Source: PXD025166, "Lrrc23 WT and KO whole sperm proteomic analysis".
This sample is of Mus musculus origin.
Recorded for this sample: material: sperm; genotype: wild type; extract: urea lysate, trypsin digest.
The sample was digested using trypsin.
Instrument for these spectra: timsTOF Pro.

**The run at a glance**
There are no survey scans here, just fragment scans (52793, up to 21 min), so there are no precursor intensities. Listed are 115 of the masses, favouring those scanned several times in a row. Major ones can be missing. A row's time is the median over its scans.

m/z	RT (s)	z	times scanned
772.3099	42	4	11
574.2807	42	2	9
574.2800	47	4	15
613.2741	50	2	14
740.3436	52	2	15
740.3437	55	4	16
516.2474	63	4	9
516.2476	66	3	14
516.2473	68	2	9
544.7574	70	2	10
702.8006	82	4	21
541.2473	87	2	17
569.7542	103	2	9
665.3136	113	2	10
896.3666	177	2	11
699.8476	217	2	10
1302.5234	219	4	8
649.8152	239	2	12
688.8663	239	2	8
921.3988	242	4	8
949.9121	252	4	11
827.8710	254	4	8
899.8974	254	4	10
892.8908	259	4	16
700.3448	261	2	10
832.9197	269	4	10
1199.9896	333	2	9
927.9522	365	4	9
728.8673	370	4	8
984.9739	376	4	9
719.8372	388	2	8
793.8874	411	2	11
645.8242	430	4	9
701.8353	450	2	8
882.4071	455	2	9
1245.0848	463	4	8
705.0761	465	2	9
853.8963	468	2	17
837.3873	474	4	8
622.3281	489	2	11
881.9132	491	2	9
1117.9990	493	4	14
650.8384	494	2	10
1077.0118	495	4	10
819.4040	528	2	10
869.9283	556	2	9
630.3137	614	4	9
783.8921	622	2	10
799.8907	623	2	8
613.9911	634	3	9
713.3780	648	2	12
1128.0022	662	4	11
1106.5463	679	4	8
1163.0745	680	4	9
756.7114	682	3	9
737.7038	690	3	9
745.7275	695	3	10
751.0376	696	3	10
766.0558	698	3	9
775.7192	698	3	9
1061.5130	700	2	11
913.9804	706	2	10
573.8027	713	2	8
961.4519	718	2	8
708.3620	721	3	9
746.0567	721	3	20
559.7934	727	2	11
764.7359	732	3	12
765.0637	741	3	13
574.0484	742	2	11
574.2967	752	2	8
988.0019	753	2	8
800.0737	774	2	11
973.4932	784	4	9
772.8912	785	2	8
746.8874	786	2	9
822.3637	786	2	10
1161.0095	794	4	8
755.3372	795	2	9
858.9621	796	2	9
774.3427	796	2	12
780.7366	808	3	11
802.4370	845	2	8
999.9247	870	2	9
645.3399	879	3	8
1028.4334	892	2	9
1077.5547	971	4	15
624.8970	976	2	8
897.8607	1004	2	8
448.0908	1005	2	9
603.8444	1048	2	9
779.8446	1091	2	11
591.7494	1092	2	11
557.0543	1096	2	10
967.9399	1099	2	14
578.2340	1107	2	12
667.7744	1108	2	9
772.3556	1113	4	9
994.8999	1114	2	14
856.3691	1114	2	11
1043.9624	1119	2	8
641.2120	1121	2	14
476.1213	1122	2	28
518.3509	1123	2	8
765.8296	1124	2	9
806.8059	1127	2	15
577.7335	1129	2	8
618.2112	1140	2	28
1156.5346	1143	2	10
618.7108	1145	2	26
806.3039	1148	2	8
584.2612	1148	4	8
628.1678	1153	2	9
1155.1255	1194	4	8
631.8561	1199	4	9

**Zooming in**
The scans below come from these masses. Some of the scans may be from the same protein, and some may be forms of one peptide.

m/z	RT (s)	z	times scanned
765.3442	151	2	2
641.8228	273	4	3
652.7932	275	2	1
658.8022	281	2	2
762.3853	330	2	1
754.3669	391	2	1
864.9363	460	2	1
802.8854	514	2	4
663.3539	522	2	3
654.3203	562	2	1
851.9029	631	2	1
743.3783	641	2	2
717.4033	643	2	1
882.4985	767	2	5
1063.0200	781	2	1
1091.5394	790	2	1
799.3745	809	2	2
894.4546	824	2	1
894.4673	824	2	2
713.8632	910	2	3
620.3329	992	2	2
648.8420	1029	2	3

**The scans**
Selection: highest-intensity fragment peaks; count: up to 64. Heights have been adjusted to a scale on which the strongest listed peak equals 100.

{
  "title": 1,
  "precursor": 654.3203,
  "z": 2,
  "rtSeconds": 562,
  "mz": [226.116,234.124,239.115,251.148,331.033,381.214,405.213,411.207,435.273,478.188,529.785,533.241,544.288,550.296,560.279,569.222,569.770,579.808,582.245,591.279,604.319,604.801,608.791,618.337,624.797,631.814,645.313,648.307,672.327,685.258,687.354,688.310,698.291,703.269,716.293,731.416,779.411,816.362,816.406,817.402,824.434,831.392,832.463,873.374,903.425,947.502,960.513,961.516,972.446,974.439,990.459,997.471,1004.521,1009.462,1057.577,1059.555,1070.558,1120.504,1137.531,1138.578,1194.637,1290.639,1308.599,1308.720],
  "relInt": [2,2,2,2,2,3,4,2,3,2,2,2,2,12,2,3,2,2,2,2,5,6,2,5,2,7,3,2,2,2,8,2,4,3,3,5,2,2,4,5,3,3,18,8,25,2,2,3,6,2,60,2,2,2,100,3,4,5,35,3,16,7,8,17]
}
Proposed peptide: (cam)-IFSSEHDIFR
Confidence in the match: moderate
Labelled peaks: 405.213 b3; 435.273 y3; 550.296 y4; 645.313 precursor-H2O²⁺; 687.354 y5; 816.406 y6; 873.374 b7; 903.425 y7; 972.446 y8-H2O; 990.459 y8; 1120.504 y9-NH3; 1137.531 y9

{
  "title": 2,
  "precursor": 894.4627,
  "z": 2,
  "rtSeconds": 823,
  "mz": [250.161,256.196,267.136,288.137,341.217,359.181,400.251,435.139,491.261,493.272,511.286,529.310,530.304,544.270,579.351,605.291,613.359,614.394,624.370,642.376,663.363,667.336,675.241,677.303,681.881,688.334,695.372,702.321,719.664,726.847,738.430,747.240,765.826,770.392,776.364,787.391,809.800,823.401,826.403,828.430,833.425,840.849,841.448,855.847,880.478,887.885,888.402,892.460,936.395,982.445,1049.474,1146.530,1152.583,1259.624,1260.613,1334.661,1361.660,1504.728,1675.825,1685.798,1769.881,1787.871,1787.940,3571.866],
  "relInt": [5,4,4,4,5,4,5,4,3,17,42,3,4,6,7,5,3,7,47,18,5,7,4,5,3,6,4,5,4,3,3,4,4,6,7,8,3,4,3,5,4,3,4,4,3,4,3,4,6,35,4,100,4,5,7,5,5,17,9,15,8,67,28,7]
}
Proposed peptide: (cam)-LLGSTIPLC(cam)SAQWER
Confidence in the match: moderate
Labelled peaks: 341.217 b3; 511.286 b5-H2O; 624.370 b6-H2O; 642.376 b6; 776.364 y6; 936.395 y7; 1049.474 y8; 1146.530 y9; 1152.583 b11-H2O; 1259.624 y10; 1504.728 y13

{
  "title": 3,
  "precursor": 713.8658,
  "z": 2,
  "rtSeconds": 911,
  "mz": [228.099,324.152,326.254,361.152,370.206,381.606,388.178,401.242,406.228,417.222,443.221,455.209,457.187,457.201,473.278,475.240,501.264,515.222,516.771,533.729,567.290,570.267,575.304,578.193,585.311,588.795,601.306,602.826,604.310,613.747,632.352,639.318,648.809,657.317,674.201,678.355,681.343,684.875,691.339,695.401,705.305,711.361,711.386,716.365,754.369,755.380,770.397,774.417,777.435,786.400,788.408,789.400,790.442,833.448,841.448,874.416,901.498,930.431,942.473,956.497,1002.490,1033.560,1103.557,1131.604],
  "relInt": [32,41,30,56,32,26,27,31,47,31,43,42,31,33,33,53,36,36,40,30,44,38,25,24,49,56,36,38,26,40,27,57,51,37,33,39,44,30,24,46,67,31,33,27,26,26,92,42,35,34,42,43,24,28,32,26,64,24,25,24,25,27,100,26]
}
Proposed peptide: LSTAQSTVLMATGF
Confidence in the match: moderate
Labelled peaks: 324.152 y3; 501.264 b5; 639.318 y6; 770.397 b8-H2O; 788.408 b8; 901.498 b9; 1103.557 b11

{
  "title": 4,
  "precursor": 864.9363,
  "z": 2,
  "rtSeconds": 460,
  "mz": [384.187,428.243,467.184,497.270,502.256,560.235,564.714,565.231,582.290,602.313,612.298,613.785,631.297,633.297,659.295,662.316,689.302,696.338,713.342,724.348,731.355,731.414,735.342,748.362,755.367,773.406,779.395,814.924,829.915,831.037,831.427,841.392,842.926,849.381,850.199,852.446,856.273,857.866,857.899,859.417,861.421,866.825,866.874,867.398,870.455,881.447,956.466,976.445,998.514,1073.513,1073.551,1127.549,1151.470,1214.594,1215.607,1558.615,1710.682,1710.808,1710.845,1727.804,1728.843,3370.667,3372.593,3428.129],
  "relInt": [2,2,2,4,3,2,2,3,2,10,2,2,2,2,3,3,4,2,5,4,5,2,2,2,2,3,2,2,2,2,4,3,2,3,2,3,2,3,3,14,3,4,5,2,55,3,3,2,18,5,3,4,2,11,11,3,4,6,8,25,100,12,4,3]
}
Proposed peptide: AVGSSLSEQPPSEELAK
Confidence in the match: high
Labelled peaks: 384.187 b5-H2O; 497.270 b6-H2O; 602.313 b7; 713.342 b8-H2O; 731.355 b8; 773.406 y7; 852.446 y8-H2O; 859.417 b9; 870.455 y8; 956.466 b10; 998.514 y9; 1127.549 y10; 1214.594 y11; 1215.607 y11 isotope

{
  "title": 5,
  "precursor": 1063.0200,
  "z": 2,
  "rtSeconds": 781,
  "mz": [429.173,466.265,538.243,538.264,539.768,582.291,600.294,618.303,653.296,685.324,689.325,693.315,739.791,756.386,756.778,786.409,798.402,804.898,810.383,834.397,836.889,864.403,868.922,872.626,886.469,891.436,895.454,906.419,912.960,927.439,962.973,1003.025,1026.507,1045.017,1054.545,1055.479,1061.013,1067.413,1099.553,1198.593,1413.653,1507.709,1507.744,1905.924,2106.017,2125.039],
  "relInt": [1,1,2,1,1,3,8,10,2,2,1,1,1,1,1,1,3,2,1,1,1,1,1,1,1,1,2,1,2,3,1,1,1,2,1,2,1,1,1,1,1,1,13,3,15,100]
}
Proposed peptide: LSTSQTPQQQVELFDFEK
Confidence in the match: very high
Labelled peaks: 538.243 y4; 600.294 b6-H2O; 618.303 b6; 685.324 y5; 798.402 y6; 804.898 y13²⁺; 868.922 y14²⁺; 927.439 y7; 962.973 y16²⁺; 1026.507 y8; 1099.553 b10; 1198.593 b11; 1507.744 y12; 2125.039 precursor

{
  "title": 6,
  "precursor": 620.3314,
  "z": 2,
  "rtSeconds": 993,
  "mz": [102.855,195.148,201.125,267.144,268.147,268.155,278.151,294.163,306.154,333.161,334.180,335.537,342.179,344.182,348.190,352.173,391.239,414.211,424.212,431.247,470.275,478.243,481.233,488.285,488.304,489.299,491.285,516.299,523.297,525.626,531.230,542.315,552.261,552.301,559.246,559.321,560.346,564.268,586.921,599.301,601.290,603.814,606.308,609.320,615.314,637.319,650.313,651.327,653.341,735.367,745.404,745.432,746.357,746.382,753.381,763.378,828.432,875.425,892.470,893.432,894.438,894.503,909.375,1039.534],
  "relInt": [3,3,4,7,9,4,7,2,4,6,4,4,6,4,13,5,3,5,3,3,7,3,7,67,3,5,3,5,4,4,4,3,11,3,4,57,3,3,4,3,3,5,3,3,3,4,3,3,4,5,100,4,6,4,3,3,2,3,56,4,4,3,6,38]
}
Proposed peptide: TVFFWAPIMK
Confidence in the match: very high
Labelled peaks: 201.125 b2; 278.151 y2; 348.190 b3; 391.239 y3; 470.275 y4-H2O; 488.285 y4; 552.261 int. FFWA; 559.321 y5; 745.404 y6; 892.470 y7; 1039.534 y8

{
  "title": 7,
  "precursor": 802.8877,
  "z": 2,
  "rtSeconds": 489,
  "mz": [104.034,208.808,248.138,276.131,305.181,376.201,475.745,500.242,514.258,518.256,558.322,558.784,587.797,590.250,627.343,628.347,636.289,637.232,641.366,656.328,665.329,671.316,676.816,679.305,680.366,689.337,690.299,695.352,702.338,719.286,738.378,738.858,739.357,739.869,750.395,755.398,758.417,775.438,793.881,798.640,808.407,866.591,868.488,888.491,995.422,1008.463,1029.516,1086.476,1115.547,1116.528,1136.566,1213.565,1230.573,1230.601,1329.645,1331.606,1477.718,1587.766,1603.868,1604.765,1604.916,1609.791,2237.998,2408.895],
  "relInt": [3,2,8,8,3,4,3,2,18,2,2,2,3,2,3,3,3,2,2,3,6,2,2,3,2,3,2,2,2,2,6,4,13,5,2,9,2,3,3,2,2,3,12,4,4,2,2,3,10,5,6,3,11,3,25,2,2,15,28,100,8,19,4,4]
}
Proposed peptide: (cam)-AFVDSC(cam)LQLHETK
Confidence in the match: high
Labelled peaks: 248.138 a2; 276.131 b2; 514.258 y4; 627.343 y5; 656.328 y11-H2O²⁺; 665.329 y11²⁺; 679.305 b11²⁺; 719.286 b6-H2O; 738.378 y6-NH3; 738.858 y12²⁺; 755.398 y6; 793.881 precursor-H2O²⁺; 868.488 y7; 1115.547 y9; 1213.565 y10-NH3; 1230.573 y10; 1329.645 y11; 1604.765 precursor

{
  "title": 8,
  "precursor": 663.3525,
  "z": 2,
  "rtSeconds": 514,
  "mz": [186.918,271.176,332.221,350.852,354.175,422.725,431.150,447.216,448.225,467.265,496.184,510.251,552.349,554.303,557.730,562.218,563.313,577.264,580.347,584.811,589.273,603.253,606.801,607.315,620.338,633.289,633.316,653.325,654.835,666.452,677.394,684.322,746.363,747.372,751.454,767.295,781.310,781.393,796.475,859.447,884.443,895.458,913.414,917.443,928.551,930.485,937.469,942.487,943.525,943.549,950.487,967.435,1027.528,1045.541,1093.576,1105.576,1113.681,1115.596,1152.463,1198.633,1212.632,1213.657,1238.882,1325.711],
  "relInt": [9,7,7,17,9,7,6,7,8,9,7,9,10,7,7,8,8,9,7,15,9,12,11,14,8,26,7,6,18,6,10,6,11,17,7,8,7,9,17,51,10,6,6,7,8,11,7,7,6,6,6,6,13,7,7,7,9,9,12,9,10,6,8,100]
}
Proposed peptide: LPANALLGEE(cam)NK
Confidence in the match: low
Not ruled out: LPANALLGE(cam)ENK [very low]
The doubt is over which residue is modified.
Labelled peaks, assuming the first: 354.175 int. PANA; 447.216 y3; 467.265 b5; 552.349 a6; 563.313 b6-NH3; 580.347 b6; 633.289 y5; 654.835 precursor-NH3²⁺; 746.363 y6; 859.447 y7; 930.485 y8; 1212.632 y11; 1325.711 precursor

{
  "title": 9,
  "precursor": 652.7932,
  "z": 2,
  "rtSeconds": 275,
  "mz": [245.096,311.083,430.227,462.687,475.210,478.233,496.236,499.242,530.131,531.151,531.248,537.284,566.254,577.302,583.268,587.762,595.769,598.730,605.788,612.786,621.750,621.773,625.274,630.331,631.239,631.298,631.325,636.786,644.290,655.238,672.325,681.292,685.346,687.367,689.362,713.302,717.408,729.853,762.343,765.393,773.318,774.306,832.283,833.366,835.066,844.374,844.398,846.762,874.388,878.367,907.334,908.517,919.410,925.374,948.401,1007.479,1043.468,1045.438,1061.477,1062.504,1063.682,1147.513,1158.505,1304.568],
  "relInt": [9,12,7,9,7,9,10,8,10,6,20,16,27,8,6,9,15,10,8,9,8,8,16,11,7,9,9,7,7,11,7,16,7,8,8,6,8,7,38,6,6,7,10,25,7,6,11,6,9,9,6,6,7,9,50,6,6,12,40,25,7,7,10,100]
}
Proposed peptide: (cam)-GEIDAHEDSFK
Confidence in the match: high
Labelled peaks: 462.687 b8²⁺; 478.233 y4-H2O; 496.236 y4; 531.248 y9²⁺; 595.769 y10²⁺; 625.274 y5; 644.290 precursor-NH3²⁺; 762.343 y6; 833.366 y7; 948.401 y8; 1043.468 y9-H2O; 1061.477 y9; 1304.568 precursor

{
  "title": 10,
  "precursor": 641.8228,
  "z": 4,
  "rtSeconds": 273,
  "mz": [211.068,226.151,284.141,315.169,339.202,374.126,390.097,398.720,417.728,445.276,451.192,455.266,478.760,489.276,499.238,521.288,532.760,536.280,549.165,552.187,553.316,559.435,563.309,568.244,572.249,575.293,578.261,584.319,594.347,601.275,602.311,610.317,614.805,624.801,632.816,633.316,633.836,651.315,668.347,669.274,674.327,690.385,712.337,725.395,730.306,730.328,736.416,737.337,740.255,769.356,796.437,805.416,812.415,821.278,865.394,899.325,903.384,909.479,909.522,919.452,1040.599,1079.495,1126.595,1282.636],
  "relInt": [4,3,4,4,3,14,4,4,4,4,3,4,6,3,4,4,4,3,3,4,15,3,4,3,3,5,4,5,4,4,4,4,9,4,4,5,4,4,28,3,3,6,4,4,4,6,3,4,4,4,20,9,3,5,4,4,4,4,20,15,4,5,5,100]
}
Proposed peptide: no peptide assigned

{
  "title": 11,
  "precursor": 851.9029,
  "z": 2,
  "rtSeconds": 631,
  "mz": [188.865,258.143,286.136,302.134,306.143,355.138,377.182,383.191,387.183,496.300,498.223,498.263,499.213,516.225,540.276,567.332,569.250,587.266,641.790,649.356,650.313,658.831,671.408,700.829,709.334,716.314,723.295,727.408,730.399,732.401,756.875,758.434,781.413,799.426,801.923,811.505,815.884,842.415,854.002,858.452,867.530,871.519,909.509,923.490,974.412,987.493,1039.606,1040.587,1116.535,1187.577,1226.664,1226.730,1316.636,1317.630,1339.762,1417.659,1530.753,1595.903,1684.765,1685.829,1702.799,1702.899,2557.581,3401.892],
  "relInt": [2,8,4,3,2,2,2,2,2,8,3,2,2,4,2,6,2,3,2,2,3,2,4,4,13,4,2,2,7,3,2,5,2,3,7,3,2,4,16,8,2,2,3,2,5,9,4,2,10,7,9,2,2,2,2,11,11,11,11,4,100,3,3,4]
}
Proposed peptide: (cam)-DLTEAEEQYAHALR
Confidence in the match: moderate
Not ruled out: D(cam)LTEAEEQYAHALR [very low]
The doubt is over which residue is modified.
Labelled peaks, assuming the first: 258.143 a2; 286.136 b2; 302.134 int. TEA; 387.183 b3; 496.300 y4; 498.223 b4-H2O; 516.225 b4; 567.332 y5; 569.250 b5-H2O; 587.266 b5; 650.313 y11-NH3²⁺; 700.829 y12-NH3²⁺; 709.334 y12²⁺; 716.314 b6; 730.399 y6; 756.875 y13-H2O²⁺; 858.452 y7; 987.493 y8; 1116.535 y9; 1187.577 y10; 1316.636 y11; 1317.630 y11 isotope; 1417.659 y12; 1530.753 y13; 1702.799 precursor

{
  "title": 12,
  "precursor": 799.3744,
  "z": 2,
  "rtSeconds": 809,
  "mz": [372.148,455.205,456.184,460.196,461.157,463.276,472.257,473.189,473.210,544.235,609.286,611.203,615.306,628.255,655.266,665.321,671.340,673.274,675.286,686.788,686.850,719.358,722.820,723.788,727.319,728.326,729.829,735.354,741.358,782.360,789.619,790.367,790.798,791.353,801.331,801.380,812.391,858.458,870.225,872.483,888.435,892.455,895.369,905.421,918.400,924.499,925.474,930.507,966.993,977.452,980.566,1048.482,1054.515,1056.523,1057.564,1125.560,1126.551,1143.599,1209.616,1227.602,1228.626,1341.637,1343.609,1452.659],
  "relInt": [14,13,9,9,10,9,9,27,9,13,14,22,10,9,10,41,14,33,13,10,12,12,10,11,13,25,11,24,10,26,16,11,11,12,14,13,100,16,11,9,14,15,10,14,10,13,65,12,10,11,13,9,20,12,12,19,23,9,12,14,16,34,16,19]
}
Proposed peptide: (cam)-AQDTAELFFEDVR
Confidence in the match: high
Labelled peaks: 372.148 b3; 544.235 b5; 655.266 b6-H2O; 665.321 y5; 673.274 b6; 735.354 y12²⁺; 790.367 precursor-H2O²⁺; 812.391 y6; 925.474 y7; 1054.515 y8; 1125.560 y9; 1341.637 y11; 1452.659 y12-NH3

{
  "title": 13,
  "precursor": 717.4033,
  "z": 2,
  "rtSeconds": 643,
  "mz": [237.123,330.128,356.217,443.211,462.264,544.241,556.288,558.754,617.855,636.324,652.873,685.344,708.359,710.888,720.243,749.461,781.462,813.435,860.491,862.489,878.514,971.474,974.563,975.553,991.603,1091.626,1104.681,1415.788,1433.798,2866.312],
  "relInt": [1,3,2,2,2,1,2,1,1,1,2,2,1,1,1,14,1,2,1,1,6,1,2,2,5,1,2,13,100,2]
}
Proposed peptide: EAEILEVLRHPK
Confidence in the match: high
Labelled peaks: 330.128 b3; 443.211 b4; 556.288 b5; 685.344 b6; 878.514 y7; 974.563 y8-NH3; 991.603 y8; 1104.681 y9; 1433.798 precursor

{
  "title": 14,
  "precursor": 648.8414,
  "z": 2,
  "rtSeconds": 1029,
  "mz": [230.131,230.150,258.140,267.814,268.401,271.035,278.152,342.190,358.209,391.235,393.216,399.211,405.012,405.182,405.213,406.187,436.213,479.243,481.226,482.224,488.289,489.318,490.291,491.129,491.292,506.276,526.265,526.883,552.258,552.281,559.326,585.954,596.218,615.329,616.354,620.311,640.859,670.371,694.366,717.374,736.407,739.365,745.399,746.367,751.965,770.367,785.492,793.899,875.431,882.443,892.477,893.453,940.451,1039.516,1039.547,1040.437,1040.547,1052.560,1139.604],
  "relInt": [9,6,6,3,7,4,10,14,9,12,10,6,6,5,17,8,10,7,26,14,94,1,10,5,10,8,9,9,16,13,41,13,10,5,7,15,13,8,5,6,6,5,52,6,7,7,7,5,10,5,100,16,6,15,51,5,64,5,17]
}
Relative to scan 6, the neutral mass is about 57.02 Da heavier. Recurring here: that scan's y2, y3, y4, y5, y6, y7 and y8. Shifted by that mass: scan 6's b2 to 258.140, b3 to 405.213.
Proposed peptide: (cam)-TVFFWAPIMK
Confidence in the match: moderate
Labelled peaks: 230.150 a2; 258.140 b2; 278.152 y2; 391.235 y3; 405.213 b3; 488.289 y4; 552.258 int. FFWA; 552.281 b4; 559.326 y5; 745.399 y6; 875.431 y7-NH3; 892.477 y7; 1039.547 y8; 1040.547 y8 isotope

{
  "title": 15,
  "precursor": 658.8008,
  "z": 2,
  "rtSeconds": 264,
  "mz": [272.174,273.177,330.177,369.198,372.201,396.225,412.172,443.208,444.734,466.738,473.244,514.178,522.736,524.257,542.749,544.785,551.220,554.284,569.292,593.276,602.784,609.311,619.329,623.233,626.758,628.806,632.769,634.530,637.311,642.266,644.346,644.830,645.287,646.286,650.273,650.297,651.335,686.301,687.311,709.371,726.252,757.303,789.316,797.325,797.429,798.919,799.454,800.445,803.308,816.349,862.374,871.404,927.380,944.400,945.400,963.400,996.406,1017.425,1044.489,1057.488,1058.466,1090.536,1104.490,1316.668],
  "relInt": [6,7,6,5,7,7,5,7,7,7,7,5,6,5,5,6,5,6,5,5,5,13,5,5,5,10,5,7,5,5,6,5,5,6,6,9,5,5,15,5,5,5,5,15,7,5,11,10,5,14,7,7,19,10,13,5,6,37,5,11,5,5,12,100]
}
Proposed peptide: VC(cam)LQEGDENPR
Confidence in the match: high
Labelled peaks: 272.174 y2; 650.297 precursor-NH3²⁺; 687.311 b6; 816.349 y7; 927.380 y8-NH3; 944.400 y8; 1057.488 y9

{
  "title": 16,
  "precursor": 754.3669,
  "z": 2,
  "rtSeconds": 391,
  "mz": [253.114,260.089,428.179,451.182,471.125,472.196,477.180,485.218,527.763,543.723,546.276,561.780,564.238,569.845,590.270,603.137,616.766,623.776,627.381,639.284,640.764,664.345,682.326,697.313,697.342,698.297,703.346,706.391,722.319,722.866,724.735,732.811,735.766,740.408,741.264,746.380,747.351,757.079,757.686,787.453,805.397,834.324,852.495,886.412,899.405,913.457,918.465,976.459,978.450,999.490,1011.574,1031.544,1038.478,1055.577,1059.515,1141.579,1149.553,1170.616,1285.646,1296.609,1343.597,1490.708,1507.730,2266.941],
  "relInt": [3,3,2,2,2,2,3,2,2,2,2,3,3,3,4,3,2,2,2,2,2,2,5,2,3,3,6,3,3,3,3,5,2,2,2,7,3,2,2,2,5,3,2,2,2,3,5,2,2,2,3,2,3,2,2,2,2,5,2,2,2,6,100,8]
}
Proposed peptide: SHDHLLC(cam)LDGGGVK
Confidence in the match: high
Labelled peaks: 477.180 b4; 590.270 b5; 703.346 b6; 918.465 y9; 976.459 b8; 1031.544 y10; 1343.597 b13-H2O; 1507.730 precursor

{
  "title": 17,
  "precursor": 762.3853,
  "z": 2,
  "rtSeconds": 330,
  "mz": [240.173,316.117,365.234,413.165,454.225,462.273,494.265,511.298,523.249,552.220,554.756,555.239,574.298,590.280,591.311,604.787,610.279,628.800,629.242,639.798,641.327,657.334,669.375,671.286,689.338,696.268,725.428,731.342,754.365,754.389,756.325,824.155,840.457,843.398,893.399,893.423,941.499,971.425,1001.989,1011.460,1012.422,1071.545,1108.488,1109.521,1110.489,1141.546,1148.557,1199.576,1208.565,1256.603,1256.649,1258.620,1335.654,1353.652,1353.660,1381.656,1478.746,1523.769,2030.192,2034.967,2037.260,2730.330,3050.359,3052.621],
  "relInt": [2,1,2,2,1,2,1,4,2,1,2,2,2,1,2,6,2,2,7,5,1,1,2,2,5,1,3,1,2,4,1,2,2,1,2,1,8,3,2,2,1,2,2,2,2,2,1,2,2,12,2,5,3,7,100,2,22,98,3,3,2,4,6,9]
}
Proposed peptide: (cam)-IPGEETDTIQHVK
Confidence in the match: high
Labelled peaks: 240.173 a2; 413.165 int. PGEE; 454.225 b4; 494.265 y4-NH3; 511.298 y4; 628.800 y11²⁺; 629.242 int. PGEETD; 639.798 b11²⁺; 689.338 b12²⁺; 725.428 y6; 840.457 y7; 941.499 y8; 1141.546 b10; 1199.576 y10; 1256.603 y11; 1335.654 y12-H2O; 1353.660 y12; 1523.769 precursor

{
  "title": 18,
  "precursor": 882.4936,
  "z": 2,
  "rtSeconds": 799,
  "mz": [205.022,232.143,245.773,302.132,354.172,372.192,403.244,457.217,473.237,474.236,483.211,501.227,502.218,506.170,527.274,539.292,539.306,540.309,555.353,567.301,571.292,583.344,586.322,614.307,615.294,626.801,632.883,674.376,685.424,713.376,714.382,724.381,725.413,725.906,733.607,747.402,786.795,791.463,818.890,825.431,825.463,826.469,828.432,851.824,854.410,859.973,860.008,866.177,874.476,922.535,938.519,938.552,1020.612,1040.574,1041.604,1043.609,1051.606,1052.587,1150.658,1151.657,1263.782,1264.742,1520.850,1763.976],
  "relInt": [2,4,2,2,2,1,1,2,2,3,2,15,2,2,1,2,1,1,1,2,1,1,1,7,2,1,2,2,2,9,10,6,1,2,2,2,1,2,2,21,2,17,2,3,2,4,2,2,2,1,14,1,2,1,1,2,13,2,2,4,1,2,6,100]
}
Proposed peptide: (cam)-SVAGEIVLITGAGHGIGR
Confidence in the match: moderate
Labelled peaks: 232.143 y2; 354.172 b4-H2O; 372.192 b4; 473.237 a5; 483.211 b5-H2O; 501.227 b5; 539.306 y5; 586.322 a6; 614.307 b6; 713.376 b7; 724.381 y8; 725.413 y15²⁺; 825.431 y9; 826.469 b8; 938.519 y10; 1051.606 y11; 1150.658 y12; 1520.850 y16; 1763.976 precursor

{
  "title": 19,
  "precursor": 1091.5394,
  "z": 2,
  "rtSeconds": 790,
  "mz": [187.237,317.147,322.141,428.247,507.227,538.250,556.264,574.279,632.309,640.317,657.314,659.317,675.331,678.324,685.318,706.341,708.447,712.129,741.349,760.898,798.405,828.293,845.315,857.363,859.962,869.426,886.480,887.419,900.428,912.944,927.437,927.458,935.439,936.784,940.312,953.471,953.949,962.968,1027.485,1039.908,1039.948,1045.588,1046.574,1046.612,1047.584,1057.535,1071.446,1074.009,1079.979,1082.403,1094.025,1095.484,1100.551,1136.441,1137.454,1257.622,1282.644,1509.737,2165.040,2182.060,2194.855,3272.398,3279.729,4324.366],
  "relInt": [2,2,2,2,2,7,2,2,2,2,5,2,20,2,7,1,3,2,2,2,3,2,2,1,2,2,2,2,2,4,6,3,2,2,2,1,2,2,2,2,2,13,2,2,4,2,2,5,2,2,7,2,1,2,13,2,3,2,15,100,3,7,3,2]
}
Proposed peptide: (cam)-LSTSQTPQQQVELFDFEK
Confidence in the match: low
Labelled peaks: 538.250 y4; 556.264 b5-H2O; 574.279 b5; 657.314 b6-H2O; 675.331 b6; 685.318 y5; 798.405 y6; 900.428 b8; 927.437 y7; 953.949 y16-H2O²⁺; 962.968 y16²⁺; 1282.644 y10; 2182.060 precursor

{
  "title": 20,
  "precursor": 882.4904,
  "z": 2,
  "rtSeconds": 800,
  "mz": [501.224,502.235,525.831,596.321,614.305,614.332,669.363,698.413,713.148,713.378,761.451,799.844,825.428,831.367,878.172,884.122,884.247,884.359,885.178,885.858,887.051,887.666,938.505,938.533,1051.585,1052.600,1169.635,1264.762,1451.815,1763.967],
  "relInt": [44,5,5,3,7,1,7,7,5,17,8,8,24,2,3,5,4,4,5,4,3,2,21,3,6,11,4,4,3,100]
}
Proposed peptide: (cam)-SVAGEIVLITGAGHGIGR
Confidence in the match: low
Labelled peaks: 501.224 b5; 596.321 y6; 614.305 b6; 713.378 b7; 825.428 y9; 938.505 y10; 1051.585 y11; 1763.967 precursor

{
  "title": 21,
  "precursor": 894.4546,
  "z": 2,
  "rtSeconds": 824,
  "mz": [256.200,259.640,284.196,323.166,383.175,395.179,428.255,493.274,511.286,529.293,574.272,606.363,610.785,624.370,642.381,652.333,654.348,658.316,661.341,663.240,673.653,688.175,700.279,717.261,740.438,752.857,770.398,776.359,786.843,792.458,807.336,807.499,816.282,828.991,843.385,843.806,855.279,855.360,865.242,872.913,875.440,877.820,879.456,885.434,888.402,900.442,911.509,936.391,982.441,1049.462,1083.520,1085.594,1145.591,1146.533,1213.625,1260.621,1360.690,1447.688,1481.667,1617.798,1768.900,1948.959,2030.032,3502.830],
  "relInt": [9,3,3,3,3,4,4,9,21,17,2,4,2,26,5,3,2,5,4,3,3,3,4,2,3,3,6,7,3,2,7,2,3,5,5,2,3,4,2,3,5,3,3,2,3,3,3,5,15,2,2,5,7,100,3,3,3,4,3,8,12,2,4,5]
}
Proposed peptide: (cam)-LLGSTIPLC(cam)SAQWER
Confidence in the match: high
Labelled peaks: 256.200 a2; 284.196 b2; 428.255 b4; 511.286 b5-H2O; 529.293 b5; 624.370 b6-H2O; 642.381 b6; 752.857 y13²⁺; 776.359 y6; 936.391 y7; 1146.533 y9; 1360.690 y11; 1447.688 y12; 1617.798 y14

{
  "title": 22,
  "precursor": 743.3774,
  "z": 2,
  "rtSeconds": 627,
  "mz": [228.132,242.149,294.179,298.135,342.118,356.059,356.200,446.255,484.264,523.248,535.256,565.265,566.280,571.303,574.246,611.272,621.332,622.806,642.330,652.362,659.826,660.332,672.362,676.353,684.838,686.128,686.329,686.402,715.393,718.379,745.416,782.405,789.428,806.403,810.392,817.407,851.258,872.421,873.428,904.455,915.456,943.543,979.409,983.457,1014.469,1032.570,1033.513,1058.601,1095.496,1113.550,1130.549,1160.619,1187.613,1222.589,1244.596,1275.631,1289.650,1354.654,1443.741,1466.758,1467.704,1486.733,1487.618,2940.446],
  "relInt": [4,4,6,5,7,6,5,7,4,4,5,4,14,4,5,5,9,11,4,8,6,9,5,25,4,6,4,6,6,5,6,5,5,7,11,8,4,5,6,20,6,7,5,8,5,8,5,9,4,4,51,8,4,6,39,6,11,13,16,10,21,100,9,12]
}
Proposed peptide: LQNPEDITEDLAK
Confidence in the match: very high
Labelled peaks: 242.149 b2; 356.200 b3; 446.255 y4; 565.265 b5-NH3; 622.806 y11²⁺; 676.353 y6; 782.405 a7; 789.428 y7; 810.392 b7; 904.455 y8; 1033.513 y9; 1113.550 y10-NH3; 1130.549 y10; 1244.596 y11; 1354.654 y12-H2O

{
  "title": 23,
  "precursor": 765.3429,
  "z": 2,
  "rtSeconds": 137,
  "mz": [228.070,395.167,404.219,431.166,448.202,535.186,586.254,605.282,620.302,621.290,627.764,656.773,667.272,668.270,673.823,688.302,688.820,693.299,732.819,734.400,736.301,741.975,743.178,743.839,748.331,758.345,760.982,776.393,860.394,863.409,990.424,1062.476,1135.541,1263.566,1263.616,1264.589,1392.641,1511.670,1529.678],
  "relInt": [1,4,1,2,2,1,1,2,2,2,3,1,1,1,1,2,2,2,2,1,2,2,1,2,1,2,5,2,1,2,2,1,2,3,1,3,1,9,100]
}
Proposed peptide: HEGAGQSSGVTDQEK
Confidence in the match: high
Labelled peaks: 395.167 b4; 404.219 y3; 627.764 b13²⁺; 667.272 b7; 688.302 y14-NH3²⁺; 736.301 b8-H2O; 776.393 y7; 863.409 y8; 1135.541 y11; 1263.566 y13; 1392.641 y14; 1529.678 precursor

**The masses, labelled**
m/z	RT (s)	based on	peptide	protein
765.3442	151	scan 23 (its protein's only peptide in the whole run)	HEGAGQSSGVTDQEK	Cnot10 (rests on one peptide)
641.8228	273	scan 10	unknown	-
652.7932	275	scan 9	(cam)-GEIDAHEDSFK	Sptan1
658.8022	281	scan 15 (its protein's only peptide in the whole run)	VC(cam)LQEGDENPR	Ift52 (rests on one peptide)
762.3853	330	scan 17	(cam)-IPGEETDTIQHVK	Cpt1a
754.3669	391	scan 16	SHDHLLC(cam)LDGGGVK	Pla2g6
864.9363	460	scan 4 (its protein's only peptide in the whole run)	AVGSSLSEQPPSEELAK	Sppl2b (rests on one peptide)
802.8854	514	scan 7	(cam)-AFVDSC(cam)LQLHETK	Acadl
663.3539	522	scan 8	LPANALLGEE(cam)NK (uncertain)	Acadl, if the peptide is right
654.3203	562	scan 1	(cam)-IFSSEHDIFR (uncertain)	Acadl, if the peptide is right
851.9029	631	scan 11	(cam)-DLTEAEEQYAHALR (site uncertain)	Ccdc65
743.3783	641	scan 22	LQNPEDITEDLAK	Ccdc65
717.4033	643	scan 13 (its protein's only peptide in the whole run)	EAEILEVLRHPK	Cpox (rests on one peptide)
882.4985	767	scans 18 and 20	(cam)-SVAGEIVLITGAGHGIGR (uncertain)	Hsd17b11, if the peptide is right
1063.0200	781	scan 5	LSTSQTPQQQVELFDFEK	Cpt1a
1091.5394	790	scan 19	(cam)-LSTSQTPQQQVELFDFEK (only a guess)	Cpt1a, if the peptide is right
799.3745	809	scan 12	(cam)-AQDTAELFFEDVR	Acadl
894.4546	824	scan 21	(cam)-LLGSTIPLC(cam)SAQWER	Cpt1a
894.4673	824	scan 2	(cam)-LLGSTIPLC(cam)SAQWER (uncertain)	Cpt1a, if the peptide is right
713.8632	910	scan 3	LSTAQSTVLMATGF (uncertain)	Mpc2, if the peptide is right
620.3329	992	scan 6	TVFFWAPIMK	Mpc2
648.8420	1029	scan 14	(cam)-TVFFWAPIMK (uncertain)	Mpc2, if the peptide is right

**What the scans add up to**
- Scans 5, 17 and 21: 3 peptides of Carnitine O-palmitoyltransferase 1, liver isoform (Cpt1a, P97742). These scans cover residues 296-310, 317-329 and 684-701 of its 773 residues. Scans 2 and 19 may belong here too.
- Scans 7 and 12: 2 peptides of Long-chain specific acyl-CoA dehydrogenase, mitochondrial (Acadl, P51174). These scans cover residues 255-267 and 346-358 of its 430 residues. Scans 1 and 8 may belong here too.
- Scans 11 and 22: 2 peptides of Dynein regulatory complex subunit 2 (Ccdc65, Q8VHI7). These scans cover residues 108-121 and 384-396 of its 493 residues.